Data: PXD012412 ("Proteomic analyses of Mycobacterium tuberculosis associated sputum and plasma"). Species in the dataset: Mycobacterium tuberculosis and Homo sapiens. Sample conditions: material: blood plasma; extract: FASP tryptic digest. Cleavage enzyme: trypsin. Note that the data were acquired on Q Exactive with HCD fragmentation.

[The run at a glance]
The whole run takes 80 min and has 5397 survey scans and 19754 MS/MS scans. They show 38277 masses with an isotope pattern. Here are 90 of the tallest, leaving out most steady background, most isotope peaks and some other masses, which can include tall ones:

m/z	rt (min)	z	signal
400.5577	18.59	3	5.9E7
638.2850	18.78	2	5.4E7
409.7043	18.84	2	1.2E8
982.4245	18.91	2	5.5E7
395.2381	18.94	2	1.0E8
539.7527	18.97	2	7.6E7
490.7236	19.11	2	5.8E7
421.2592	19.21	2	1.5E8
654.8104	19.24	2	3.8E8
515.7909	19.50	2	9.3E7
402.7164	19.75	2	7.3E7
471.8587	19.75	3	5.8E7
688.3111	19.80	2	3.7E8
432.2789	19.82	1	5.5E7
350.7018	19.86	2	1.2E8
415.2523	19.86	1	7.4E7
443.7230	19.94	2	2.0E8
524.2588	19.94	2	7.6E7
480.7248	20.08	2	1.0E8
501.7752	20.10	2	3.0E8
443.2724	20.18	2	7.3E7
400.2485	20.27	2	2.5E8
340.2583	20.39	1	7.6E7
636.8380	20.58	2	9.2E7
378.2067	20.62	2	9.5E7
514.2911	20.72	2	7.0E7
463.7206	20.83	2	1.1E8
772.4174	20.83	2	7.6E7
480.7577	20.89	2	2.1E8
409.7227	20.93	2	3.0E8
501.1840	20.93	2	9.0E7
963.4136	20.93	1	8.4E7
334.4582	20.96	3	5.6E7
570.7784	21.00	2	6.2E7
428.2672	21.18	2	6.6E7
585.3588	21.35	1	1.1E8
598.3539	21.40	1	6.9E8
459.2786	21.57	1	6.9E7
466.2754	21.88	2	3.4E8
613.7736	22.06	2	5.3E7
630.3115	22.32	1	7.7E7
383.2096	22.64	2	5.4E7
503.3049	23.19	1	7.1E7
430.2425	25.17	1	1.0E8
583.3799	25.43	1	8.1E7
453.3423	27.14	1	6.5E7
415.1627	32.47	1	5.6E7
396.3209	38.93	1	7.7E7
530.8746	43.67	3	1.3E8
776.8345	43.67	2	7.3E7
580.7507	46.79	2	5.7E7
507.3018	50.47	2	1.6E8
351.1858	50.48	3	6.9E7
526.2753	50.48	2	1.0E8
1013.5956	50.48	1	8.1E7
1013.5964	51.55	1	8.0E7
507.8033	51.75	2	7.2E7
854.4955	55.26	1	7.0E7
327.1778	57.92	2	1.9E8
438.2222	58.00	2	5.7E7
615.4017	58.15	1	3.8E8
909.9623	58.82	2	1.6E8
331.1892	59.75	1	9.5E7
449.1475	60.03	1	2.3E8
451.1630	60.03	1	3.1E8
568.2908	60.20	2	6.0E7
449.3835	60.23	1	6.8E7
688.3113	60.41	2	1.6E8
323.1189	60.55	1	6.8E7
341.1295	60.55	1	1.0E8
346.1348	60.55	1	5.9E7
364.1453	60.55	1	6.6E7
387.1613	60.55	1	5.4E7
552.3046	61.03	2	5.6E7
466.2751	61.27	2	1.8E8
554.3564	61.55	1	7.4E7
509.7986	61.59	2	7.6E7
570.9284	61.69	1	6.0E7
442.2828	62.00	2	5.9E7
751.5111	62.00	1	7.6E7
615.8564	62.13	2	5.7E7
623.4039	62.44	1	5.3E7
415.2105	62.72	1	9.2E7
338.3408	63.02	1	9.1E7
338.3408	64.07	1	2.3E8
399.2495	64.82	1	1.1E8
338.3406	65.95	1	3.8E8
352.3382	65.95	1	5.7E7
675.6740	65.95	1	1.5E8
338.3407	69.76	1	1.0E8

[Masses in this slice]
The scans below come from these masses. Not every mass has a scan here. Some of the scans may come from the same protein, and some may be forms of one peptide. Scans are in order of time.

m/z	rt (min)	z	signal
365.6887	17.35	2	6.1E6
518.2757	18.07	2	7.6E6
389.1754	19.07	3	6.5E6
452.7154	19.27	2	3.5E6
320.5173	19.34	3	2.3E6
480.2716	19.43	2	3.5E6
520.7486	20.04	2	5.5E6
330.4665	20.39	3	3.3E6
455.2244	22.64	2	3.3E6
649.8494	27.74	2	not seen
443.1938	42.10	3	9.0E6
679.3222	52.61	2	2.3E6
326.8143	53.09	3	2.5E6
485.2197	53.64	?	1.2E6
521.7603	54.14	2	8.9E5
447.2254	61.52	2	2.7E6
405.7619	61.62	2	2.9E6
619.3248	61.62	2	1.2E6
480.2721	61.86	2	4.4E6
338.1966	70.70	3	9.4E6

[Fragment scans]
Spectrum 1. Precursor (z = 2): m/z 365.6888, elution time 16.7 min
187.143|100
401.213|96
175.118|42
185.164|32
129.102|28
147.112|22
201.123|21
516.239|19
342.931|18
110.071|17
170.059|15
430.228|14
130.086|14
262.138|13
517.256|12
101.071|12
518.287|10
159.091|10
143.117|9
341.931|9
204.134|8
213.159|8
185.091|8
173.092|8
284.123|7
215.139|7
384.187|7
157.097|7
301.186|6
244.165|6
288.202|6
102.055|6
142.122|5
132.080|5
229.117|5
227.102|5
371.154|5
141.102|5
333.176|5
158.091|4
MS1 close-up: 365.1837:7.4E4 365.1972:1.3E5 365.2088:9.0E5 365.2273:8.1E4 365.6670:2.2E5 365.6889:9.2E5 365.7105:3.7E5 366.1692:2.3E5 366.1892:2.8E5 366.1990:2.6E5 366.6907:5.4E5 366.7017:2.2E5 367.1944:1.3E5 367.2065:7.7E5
Sequence: TPVNDGK
Certainty: long shot, 25%
Next best: ATGAADPK [long shot, 15%]; something unlisted [toss-up, 60%]
From: Neurexin-3 (NRXN3, Q9Y4C0), if the peptide is right
Fragment ions, taking the likeliest candidate: 129.102 y1-18 | 130.086 y1-17 | 147.112 y1 | 204.134 y2

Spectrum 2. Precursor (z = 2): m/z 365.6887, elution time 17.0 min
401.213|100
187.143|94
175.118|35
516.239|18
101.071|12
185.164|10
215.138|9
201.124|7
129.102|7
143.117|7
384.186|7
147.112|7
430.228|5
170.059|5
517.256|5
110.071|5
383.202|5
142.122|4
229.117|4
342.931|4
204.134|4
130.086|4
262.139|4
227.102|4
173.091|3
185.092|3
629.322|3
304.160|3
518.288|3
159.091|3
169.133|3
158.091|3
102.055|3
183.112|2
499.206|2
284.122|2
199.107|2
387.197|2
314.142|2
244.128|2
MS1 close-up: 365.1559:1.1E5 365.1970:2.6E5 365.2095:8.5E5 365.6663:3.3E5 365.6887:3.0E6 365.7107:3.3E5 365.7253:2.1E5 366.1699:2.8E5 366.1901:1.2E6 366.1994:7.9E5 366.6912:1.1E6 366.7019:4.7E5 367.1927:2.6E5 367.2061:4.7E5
Sequence: TPVNDGK
Certainty: toss-up, 60%
Next best: something unlisted [toss-up, 40%]
From: Neurexin-3 (NRXN3, Q9Y4C0), if the peptide is right
Fragment ions: 129.102 y1-18 | 130.086 y1-17 | 147.112 y1 | 199.107 b2 | 204.134 y2 | 629.322 y6

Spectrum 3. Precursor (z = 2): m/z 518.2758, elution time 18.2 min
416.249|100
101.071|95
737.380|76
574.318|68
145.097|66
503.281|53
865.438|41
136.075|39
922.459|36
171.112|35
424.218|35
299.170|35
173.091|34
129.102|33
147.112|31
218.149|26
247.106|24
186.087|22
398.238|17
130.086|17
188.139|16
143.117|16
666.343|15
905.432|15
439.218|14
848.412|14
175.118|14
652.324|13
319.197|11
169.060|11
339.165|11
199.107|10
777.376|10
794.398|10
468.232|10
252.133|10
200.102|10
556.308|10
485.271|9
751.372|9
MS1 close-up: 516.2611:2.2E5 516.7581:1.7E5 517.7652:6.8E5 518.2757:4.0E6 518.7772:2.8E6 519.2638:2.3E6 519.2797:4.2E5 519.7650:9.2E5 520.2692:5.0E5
Sequence: LGQYASPTAK
Certainty: near certain, 99%
From: Complement C4-B (C4B, P0C0L5) (or a close relative)
Fragment ions: 101.071 Imm-Q | 129.102 y1-18 | 130.086 y1-17 | 136.075 Imm-Y | 143.117 a2 | 145.097 internal TA-28 | 147.112 y1 | 171.112 b2 | 173.091 internal TA | 186.087 internal GQ | 199.107 internal PT | 218.149 y2 | 299.170 b3 | 319.197 y3 | 398.238 y4-18 | 416.249 y4 | 424.218 y8-18(2+) | 485.271 y5-18 | 503.281 y5 | 556.308 y6-18 | 574.318 y6 | 737.380 y7 | 848.412 y8-17 | 865.438 y8 | 905.432 y9-17 | 922.459 y9

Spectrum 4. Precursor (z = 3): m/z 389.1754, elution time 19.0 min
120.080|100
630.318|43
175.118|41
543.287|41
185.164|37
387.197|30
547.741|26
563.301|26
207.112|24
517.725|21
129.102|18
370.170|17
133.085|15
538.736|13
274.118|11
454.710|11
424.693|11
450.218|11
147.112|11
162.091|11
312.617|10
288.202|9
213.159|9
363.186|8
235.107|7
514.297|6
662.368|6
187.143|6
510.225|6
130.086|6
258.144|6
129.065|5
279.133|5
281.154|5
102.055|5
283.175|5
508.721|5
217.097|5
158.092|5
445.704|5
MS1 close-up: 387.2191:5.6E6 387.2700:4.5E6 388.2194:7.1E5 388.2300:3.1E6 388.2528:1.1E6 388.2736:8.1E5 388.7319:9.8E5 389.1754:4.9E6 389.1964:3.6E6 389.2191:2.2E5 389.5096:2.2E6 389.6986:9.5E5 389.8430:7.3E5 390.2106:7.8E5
Sequence: AGEVQEPELR and a calcium ion in place of two protons (+37.947 Da), position not fixed by the fragments
Certainty: very likely, 90%
From: Zinc-alpha-2-glycoprotein (AZGP1, P25311)
Fragment ions: 102.055 Imm-E | 129.065 b2 | 158.092 y1-17 | 175.118 y1 | 288.202 y2 | 445.704 y7-18(2+) | 454.710 y7(2+) | 510.225 y8-18(2+) | 514.297 y4 | 538.736 y9-18(2+) | 547.741 y9(2+)

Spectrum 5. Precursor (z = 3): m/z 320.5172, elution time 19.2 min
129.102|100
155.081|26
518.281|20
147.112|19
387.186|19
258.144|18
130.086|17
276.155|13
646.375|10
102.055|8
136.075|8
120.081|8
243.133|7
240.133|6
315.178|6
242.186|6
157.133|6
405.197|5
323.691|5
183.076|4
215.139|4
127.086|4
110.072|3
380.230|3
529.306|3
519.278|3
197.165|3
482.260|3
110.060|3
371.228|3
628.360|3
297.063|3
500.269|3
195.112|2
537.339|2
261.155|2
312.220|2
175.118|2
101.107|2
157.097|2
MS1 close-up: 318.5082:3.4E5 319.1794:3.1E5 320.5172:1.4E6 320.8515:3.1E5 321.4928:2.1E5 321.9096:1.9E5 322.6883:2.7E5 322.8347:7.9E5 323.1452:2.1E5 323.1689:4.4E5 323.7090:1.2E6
Sequence: EALKLEEK
Certainty: near certain, 99%
From: Complement C3 (C3, P01024)
Fragment ions: 101.107 Imm-K | 102.055 a1 | 129.102 y1-18 | 130.086 y1-17 | 147.112 y1 | 183.076 b2-18 | 215.139 internal LE-28 | 242.186 internal LK | 243.133 internal LE | 258.144 y2-18 | 276.155 y2 | 315.178 y5-17(2+) | 323.691 y5(2+) | 371.228 y6-18(2+) | 380.230 y6(2+) | 387.186 y3-18 | 405.197 y3 | 500.269 y4-18 | 518.281 y4 | 537.339 b5-18 | 628.360 y5-18 | 646.375 y5

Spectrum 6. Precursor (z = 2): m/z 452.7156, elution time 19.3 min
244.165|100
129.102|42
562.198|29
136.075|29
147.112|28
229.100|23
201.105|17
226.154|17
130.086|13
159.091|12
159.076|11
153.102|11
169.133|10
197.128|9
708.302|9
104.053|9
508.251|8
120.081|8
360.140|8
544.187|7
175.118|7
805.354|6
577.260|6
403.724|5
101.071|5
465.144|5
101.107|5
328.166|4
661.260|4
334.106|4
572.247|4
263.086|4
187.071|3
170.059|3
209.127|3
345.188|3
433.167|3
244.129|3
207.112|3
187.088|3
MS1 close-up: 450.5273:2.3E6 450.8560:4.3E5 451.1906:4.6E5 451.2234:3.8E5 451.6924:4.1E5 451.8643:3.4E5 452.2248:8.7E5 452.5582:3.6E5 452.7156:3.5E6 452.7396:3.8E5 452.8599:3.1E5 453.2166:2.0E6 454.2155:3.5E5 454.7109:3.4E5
Sequence: VPMMSDPK
Certainty: near certain, 99%
From: Pigment epithelium-derived factor (SERPINF1, P36955)
Fragment ions: 101.107 Imm-K | 104.053 Imm-M | 129.102 y1-18 | 130.086 y1-17 | 147.112 y1 | 169.133 a2 | 197.128 b2 | 201.105 internal PM-28 | 226.154 y2-18 | 229.100 internal PM | 244.165 y2 | 263.086 internal MM | 328.166 b3 | 334.106 internal MSD | 360.140 internal PMM | 465.144 internal MMSD | 562.198 internal PMMSD | 577.260 y5 | 661.260 b6 | 708.302 y6 | 805.354 y7

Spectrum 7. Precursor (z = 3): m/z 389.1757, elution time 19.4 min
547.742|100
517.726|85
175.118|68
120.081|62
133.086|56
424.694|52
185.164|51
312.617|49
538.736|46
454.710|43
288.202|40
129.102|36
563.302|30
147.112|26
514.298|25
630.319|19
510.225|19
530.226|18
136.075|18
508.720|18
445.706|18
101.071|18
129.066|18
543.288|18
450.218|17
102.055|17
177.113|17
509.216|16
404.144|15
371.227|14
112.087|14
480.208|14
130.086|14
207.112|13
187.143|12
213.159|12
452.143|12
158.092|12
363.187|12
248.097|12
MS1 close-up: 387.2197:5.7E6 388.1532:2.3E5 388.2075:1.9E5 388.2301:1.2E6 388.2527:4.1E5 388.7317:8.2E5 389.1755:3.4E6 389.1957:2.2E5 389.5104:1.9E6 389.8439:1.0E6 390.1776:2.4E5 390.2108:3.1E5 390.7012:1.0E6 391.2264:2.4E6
Same precursor as scan 4 and at about the same time. Shared peaks include scan 4's b2, y1, y2, y4, y7(2+) and y9(2+).
Sequence: AGEVQEPELR with a calcium ion in place of two protons (+37.947 Da) (unlocalised)
Certainty: very likely, 90%
From: Zinc-alpha-2-glycoprotein (AZGP1, P25311)
Fragment ions: 101.071 a2 | 102.055 Imm-E | 112.087 Imm-R-17 | 129.066 b2 | 158.092 y1-17 | 175.118 y1 | 288.202 y2 | 445.706 y7-18(2+) | 454.710 y7(2+) | 510.225 y8-18(2+) | 514.298 y4 | 538.736 y9-18(2+) | 547.742 y9(2+)

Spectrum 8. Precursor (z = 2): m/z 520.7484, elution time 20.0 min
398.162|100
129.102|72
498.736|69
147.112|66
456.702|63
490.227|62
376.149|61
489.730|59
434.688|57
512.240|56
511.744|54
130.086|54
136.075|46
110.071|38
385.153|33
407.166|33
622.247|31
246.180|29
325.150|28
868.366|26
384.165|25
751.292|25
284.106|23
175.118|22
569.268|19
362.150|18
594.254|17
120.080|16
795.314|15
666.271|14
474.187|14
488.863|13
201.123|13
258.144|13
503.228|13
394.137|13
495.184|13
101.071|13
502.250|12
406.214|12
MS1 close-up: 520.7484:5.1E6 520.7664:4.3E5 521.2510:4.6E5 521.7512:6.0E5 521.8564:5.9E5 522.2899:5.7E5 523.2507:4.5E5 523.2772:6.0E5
Sequence: TGLQEVEVK with a calcium ion in place of two protons (+37.947 Da) (unlocalised)
Certainty: long shot, 30%
Next best: something unlisted [likely, 70%]
From: Complement C3 (C3, P01024), if the peptide is right
Fragment ions: 101.071 Imm-Q | 129.102 y1-18 | 130.086 y1-17 | 147.112 y1 | 246.180 y2 | 511.744 precursor-18(2+) | 512.240 precursor-17(2+) | 666.271 b6 | 795.314 b7

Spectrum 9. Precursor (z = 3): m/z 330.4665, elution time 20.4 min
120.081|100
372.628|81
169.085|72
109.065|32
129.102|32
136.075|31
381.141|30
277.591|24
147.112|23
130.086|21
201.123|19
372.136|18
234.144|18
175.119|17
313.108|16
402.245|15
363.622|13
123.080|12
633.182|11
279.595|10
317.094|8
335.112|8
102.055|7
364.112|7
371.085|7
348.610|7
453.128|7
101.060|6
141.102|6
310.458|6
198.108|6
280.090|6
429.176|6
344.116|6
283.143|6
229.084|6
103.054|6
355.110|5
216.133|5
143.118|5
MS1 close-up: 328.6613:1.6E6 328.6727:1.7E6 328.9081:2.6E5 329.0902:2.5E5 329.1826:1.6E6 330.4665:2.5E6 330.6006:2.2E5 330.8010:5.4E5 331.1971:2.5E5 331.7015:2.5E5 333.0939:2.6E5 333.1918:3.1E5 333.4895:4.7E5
Sequence: DLGEENFK with a calcium ion in place of two protons (+37.947 Da) (unlocalised)
Certainty: toss-up, 40%
Next best: something unlisted [toss-up, 60%]
From: Albumin (ALB, P02768), if the peptide is right
Fragment ions: 102.055 Imm-E | 120.081 Imm-F | 129.102 y1-18 | 130.086 y1-17 | 147.112 y1 | 201.123 a2 | 344.116 y5-17(2+) | 372.136 y6-18(2+) | 372.628 y6-17(2+) | 381.141 y6(2+) | 429.176 y7-17(2+) | 453.128 b4

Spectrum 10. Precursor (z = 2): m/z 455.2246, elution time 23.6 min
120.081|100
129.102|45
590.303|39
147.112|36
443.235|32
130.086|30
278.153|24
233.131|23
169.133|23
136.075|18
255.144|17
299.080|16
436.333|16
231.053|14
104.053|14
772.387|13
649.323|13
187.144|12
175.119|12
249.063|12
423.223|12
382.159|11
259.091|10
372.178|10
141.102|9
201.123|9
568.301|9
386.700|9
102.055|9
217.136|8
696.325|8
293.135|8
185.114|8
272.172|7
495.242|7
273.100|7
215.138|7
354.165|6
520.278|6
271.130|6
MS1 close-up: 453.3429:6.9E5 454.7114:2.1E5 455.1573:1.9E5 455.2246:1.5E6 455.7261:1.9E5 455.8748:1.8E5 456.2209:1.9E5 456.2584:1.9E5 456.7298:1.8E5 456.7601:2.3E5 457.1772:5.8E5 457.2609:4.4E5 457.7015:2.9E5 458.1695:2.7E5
Sequence: M[+15.9949]LEEIMK
Certainty: near certain, 99%
From: Fibrinogen gamma chain (FGG, P02679)
Fragment ions: 102.055 Imm-E | 104.053 Imm-M | 129.102 y1-18 | 130.086 y1-17 | 147.112 y1 | 233.131 a2 | 278.153 y2 | 354.165 internal LEE-18 | 372.178 internal LEE | 423.223 precursor-64(2+) | 520.278 y4 | 568.301 b5-64 | 649.323 y5

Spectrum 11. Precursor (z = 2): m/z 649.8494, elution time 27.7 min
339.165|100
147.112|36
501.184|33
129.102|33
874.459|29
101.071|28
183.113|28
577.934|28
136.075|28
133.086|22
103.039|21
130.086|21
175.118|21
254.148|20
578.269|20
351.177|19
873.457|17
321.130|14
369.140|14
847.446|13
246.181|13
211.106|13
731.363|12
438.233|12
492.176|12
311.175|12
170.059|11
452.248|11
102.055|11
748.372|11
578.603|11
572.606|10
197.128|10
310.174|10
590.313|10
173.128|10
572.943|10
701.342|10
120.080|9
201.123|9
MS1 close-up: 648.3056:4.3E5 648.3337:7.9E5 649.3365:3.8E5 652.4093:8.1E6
Sequence: unknown

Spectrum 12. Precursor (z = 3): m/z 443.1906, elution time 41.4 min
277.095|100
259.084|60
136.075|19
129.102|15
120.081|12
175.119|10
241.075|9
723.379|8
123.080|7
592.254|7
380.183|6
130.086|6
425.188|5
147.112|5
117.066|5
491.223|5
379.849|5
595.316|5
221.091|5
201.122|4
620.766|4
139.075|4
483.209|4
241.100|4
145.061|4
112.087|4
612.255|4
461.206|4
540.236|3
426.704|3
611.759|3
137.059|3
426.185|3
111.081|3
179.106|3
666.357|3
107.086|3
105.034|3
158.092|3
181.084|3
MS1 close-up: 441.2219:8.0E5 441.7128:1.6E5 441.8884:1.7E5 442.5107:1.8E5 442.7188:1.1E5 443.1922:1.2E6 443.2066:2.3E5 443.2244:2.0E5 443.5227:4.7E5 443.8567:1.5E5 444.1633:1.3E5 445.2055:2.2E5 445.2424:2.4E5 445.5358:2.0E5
Sequence: unassigned

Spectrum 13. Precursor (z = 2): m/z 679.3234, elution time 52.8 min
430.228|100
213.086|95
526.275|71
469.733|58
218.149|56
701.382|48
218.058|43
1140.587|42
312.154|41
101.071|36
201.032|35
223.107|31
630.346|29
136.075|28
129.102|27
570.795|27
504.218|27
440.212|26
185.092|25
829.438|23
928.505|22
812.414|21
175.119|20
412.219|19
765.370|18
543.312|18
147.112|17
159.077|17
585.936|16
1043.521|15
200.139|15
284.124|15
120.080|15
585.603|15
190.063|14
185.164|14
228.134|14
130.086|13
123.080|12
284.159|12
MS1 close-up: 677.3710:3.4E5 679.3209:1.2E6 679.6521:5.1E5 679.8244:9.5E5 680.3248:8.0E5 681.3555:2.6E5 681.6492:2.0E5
Sequence: GC[+57.0215]PDVQASLPDAK
Certainty: near certain, 99%
From: N-acetylmuramoyl-L-alanine amidase (PGLYRP2, Q96PD5)
Fragment ions: 101.071 Imm-Q | 129.102 y1-18 | 130.086 y1-17 | 147.112 y1 | 159.077 internal AS | 185.092 internal PD-28 | 190.063 a2 | 200.139 y2-18 | 213.086 internal PD | 218.058 b2 | 218.149 y2 | 228.134 internal VQ | 284.124 internal PDA | 312.154 internal PDV | 412.219 y4-18 | 430.228 y4 | 440.212 internal PDVQ | 543.312 y5 | 570.795 y11(2+) | 630.346 y6 | 701.382 y7 | 812.414 y8-17 | 829.438 y8 | 928.505 y9 | 1140.587 y11

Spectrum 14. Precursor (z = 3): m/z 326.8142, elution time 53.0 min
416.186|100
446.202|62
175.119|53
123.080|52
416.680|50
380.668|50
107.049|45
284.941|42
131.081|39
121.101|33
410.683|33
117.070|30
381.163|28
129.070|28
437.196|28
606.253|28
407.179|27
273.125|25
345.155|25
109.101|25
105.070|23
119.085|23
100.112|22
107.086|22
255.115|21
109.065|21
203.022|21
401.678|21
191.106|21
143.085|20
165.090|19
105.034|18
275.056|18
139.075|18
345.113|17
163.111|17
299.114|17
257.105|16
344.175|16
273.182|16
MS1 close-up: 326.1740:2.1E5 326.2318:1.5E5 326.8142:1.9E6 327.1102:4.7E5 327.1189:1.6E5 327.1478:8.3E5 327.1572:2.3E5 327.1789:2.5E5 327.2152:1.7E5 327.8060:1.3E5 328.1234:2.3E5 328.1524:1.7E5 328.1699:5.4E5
Sequence: SAWGEADSR
Certainty: toss-up, 55%
Next best: something unlisted [toss-up, 45%]
From: Adenylate cyclase type 5 (ADCY5, O95622), if the peptide is right
Fragment ions: 131.081 a2 | 175.119 y1 | 345.155 b3 | 401.678 y7-18(2+) | 410.683 y7(2+) | 437.196 y8-18(2+) | 446.202 y8(2+)

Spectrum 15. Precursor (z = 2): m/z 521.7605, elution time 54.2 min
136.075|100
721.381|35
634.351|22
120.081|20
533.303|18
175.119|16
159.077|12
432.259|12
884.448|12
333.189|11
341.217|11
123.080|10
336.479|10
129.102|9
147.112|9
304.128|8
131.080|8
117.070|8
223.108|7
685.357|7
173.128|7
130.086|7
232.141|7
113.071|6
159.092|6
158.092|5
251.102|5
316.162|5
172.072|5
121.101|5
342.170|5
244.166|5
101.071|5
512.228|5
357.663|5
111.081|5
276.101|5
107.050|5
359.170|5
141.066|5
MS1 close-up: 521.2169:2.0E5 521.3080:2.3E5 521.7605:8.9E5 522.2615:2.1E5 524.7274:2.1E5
Sequence: GTYSTTVTGR
Certainty: near certain, 99%
From: Apolipoprotein(a) (LPA, P08519)
Fragment ions: 131.080 a2 | 136.075 Imm-Y | 141.066 b2-18 | 158.092 y1-17 | 159.077 b2 | 175.119 y1 | 223.108 internal YS-28 | 232.141 y2 | 251.102 internal YS | 304.128 b3-18 | 316.162 y3-17 | 333.189 y3 | 432.259 y4 | 533.303 y5 | 634.351 y6 | 721.381 y7 | 884.448 y8

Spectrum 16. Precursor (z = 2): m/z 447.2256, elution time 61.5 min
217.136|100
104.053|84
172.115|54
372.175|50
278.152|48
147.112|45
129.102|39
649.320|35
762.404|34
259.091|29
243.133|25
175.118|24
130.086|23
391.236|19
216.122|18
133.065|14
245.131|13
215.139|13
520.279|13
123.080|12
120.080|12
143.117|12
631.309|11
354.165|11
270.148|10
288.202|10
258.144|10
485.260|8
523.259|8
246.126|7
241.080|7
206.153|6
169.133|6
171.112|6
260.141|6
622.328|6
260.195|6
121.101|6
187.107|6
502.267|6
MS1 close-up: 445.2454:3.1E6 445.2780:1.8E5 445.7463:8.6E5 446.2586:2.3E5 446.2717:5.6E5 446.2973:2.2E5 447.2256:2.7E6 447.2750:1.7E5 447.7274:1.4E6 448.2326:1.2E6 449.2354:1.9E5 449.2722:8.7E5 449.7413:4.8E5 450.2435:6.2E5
Compared with scan 10, this peptide measures about 16.00 Da lighter. Shared peaks include scan 10's y1, y2, y4 and y5.
Sequence: MLEEIMK
Certainty: near certain, 99%
From: Fibrinogen gamma chain (FGG, P02679)
Fragment ions: 104.053 Imm-M | 129.102 y1-18 | 130.086 y1-17 | 147.112 y1 | 215.139 internal LE-28 | 217.136 a2 | 241.080 internal EE-18 | 243.133 internal LE | 245.131 b2 | 259.091 internal EE | 260.141 y2-18 | 278.152 y2 | 354.165 internal LEE-18 | 372.175 internal LEE | 391.236 y3 | 485.260 internal LEEI | 502.267 y4-18 | 520.279 y4 | 631.309 y5-18 | 649.320 y5 | 762.404 y6

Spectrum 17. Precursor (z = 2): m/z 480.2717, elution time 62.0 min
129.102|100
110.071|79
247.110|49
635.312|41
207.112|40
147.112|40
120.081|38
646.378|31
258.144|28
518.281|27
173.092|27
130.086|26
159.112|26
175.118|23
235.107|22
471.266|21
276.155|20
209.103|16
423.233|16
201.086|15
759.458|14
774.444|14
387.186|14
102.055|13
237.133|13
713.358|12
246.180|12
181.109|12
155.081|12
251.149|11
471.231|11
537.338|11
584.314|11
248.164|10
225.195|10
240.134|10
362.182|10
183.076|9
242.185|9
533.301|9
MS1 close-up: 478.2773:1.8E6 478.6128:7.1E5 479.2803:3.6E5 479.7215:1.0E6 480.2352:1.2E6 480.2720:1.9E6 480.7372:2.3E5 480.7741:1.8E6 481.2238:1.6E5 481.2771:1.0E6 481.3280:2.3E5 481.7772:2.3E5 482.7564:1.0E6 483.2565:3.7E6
Same neutral mass as scan 5, at another charge, but 43 min later. Recurring here: scan 5's y1, y2, y4 and y5.
Sequence: EALKLEEK
Certainty: very likely, 90%
From: Complement C3 (C3, P01024)
Fragment ions: 102.055 a1 | 129.102 y1-18 | 130.086 y1-17 | 147.112 y1 | 173.092 a2 | 183.076 b2-18 | 201.086 b2 | 258.144 y2-18 | 276.155 y2 | 387.186 y3-18 | 471.266 precursor-18(2+) | 518.281 y4 | 537.338 b5-18 | 646.378 y5 | 759.458 y6

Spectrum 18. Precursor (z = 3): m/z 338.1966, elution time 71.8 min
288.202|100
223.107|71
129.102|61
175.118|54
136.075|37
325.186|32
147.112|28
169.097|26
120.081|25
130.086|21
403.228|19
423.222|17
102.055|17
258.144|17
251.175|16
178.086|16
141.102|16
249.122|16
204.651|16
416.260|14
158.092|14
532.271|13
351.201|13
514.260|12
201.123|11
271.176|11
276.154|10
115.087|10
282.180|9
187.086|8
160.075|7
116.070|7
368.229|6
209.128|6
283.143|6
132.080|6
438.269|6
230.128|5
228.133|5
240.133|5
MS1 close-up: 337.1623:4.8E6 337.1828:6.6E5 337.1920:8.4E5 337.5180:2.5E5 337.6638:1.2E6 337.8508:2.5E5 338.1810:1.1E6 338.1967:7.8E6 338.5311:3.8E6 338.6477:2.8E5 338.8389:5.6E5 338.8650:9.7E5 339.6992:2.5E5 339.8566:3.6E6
Sequence: AKPALEDLR
Certainty: near certain, 99%
From: Apolipoprotein A-I (APOA1, P02647)
Fragment ions: 102.055 Imm-E | 158.092 y1-17 | 175.118 y1 | 271.176 y2-17 | 282.180 internal PAL | 288.202 y2 | 351.201 b4-17 | 368.229 b4 | 403.228 y3 | 514.260 y4-18 | 532.271 y4

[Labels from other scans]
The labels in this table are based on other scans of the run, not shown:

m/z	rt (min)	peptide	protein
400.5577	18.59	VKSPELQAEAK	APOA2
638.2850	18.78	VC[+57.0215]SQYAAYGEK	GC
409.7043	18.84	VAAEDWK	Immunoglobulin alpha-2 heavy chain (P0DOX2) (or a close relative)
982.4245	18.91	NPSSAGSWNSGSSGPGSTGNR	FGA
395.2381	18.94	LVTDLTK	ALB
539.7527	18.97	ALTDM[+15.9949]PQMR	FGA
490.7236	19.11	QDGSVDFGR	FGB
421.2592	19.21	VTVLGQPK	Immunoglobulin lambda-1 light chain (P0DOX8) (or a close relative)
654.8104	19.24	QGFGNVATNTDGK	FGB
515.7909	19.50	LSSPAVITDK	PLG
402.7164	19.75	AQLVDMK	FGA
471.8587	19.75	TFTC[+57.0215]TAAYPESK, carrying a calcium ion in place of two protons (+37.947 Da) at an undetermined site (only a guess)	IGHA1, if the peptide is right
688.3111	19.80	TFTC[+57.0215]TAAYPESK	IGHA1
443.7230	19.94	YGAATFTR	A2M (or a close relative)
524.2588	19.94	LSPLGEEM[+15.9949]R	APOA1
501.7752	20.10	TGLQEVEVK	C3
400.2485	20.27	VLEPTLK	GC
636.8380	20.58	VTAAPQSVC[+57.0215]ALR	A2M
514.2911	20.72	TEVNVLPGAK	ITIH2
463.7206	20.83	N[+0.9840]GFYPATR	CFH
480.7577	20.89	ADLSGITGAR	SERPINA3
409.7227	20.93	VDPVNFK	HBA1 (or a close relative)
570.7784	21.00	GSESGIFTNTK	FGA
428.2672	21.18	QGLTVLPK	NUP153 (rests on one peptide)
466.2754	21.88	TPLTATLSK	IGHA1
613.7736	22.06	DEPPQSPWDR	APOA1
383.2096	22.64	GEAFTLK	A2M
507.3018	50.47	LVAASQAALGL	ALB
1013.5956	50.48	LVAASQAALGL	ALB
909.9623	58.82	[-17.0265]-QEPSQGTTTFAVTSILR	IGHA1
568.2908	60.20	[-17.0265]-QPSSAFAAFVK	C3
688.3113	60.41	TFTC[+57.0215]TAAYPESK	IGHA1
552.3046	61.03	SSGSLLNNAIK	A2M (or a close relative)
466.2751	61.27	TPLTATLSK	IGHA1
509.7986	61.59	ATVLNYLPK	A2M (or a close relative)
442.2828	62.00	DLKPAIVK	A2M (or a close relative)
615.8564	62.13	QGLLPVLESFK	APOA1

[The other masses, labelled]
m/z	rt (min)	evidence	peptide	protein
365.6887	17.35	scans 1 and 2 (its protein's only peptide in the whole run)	TPVNDGK (uncertain)	NRXN3, if the peptide is right (rests on one peptide)
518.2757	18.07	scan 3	LGQYASPTAK	C4B (or a close relative)
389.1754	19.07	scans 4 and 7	AGEVQEPELR plus a calcium ion in place of two protons (+37.947 Da), site not determined	AZGP1
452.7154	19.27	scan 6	VPMMSDPK	SERPINF1
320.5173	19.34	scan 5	EALKLEEK	C3
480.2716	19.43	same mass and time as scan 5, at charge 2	EALKLEEK	C3
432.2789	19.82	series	likely an ethoxylated polymer, in a series 44.026 Da apart in neutral mass	-
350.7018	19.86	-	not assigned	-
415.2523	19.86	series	likely an ethoxylated polymer, in a series 44.026 Da apart in neutral mass	-
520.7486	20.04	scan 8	TGLQEVEVK + a calcium ion in place of two protons (+37.947 Da) (site open) (only a guess)	C3, if the peptide is right
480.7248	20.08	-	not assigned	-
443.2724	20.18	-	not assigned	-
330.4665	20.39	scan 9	DLGEENFK with a calcium ion in place of two protons (+37.947 Da) (unlocalised) (only a guess)	ALB, if the peptide is right
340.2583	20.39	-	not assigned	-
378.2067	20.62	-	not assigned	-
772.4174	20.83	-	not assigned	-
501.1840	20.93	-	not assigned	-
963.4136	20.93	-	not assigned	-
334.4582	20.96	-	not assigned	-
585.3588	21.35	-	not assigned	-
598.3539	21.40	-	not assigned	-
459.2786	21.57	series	likely an ethoxylated polymer, in a series 44.026 Da apart in neutral mass	-
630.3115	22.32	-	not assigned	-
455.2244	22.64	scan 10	M[+15.9949]LEEIMK	FGG
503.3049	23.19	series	likely an ethoxylated polymer, in a series 44.026 Da apart in neutral mass	-
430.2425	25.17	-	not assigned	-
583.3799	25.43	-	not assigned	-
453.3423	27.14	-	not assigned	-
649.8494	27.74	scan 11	not assigned	-
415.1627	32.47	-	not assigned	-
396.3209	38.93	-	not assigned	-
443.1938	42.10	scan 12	not assigned	-
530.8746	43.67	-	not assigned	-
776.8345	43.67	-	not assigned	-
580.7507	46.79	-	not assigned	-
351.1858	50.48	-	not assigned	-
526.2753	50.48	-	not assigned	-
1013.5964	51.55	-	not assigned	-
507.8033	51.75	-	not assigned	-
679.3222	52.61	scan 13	GC[+57.0215]PDVQASLPDAK	PGLYRP2
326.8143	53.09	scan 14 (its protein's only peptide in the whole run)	SAWGEADSR (uncertain)	ADCY5, if the peptide is right (rests on one peptide)
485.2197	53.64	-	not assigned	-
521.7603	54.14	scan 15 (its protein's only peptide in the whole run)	GTYSTTVTGR	LPA (rests on one peptide)
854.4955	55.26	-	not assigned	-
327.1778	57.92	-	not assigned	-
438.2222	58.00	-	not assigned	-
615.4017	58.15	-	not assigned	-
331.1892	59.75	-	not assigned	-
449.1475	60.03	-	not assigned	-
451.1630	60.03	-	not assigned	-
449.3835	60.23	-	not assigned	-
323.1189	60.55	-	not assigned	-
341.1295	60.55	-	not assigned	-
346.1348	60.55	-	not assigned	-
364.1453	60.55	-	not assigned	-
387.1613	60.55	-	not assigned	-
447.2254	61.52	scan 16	MLEEIMK	FGG
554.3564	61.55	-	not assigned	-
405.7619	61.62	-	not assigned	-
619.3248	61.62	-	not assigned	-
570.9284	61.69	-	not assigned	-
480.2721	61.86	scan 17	EALKLEEK	C3
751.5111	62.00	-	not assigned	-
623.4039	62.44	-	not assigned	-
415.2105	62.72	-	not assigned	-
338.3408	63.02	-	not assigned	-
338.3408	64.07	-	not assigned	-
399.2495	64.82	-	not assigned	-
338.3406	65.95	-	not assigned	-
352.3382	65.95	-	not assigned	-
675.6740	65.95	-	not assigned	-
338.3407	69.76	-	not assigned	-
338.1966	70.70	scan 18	AKPALEDLR	APOA1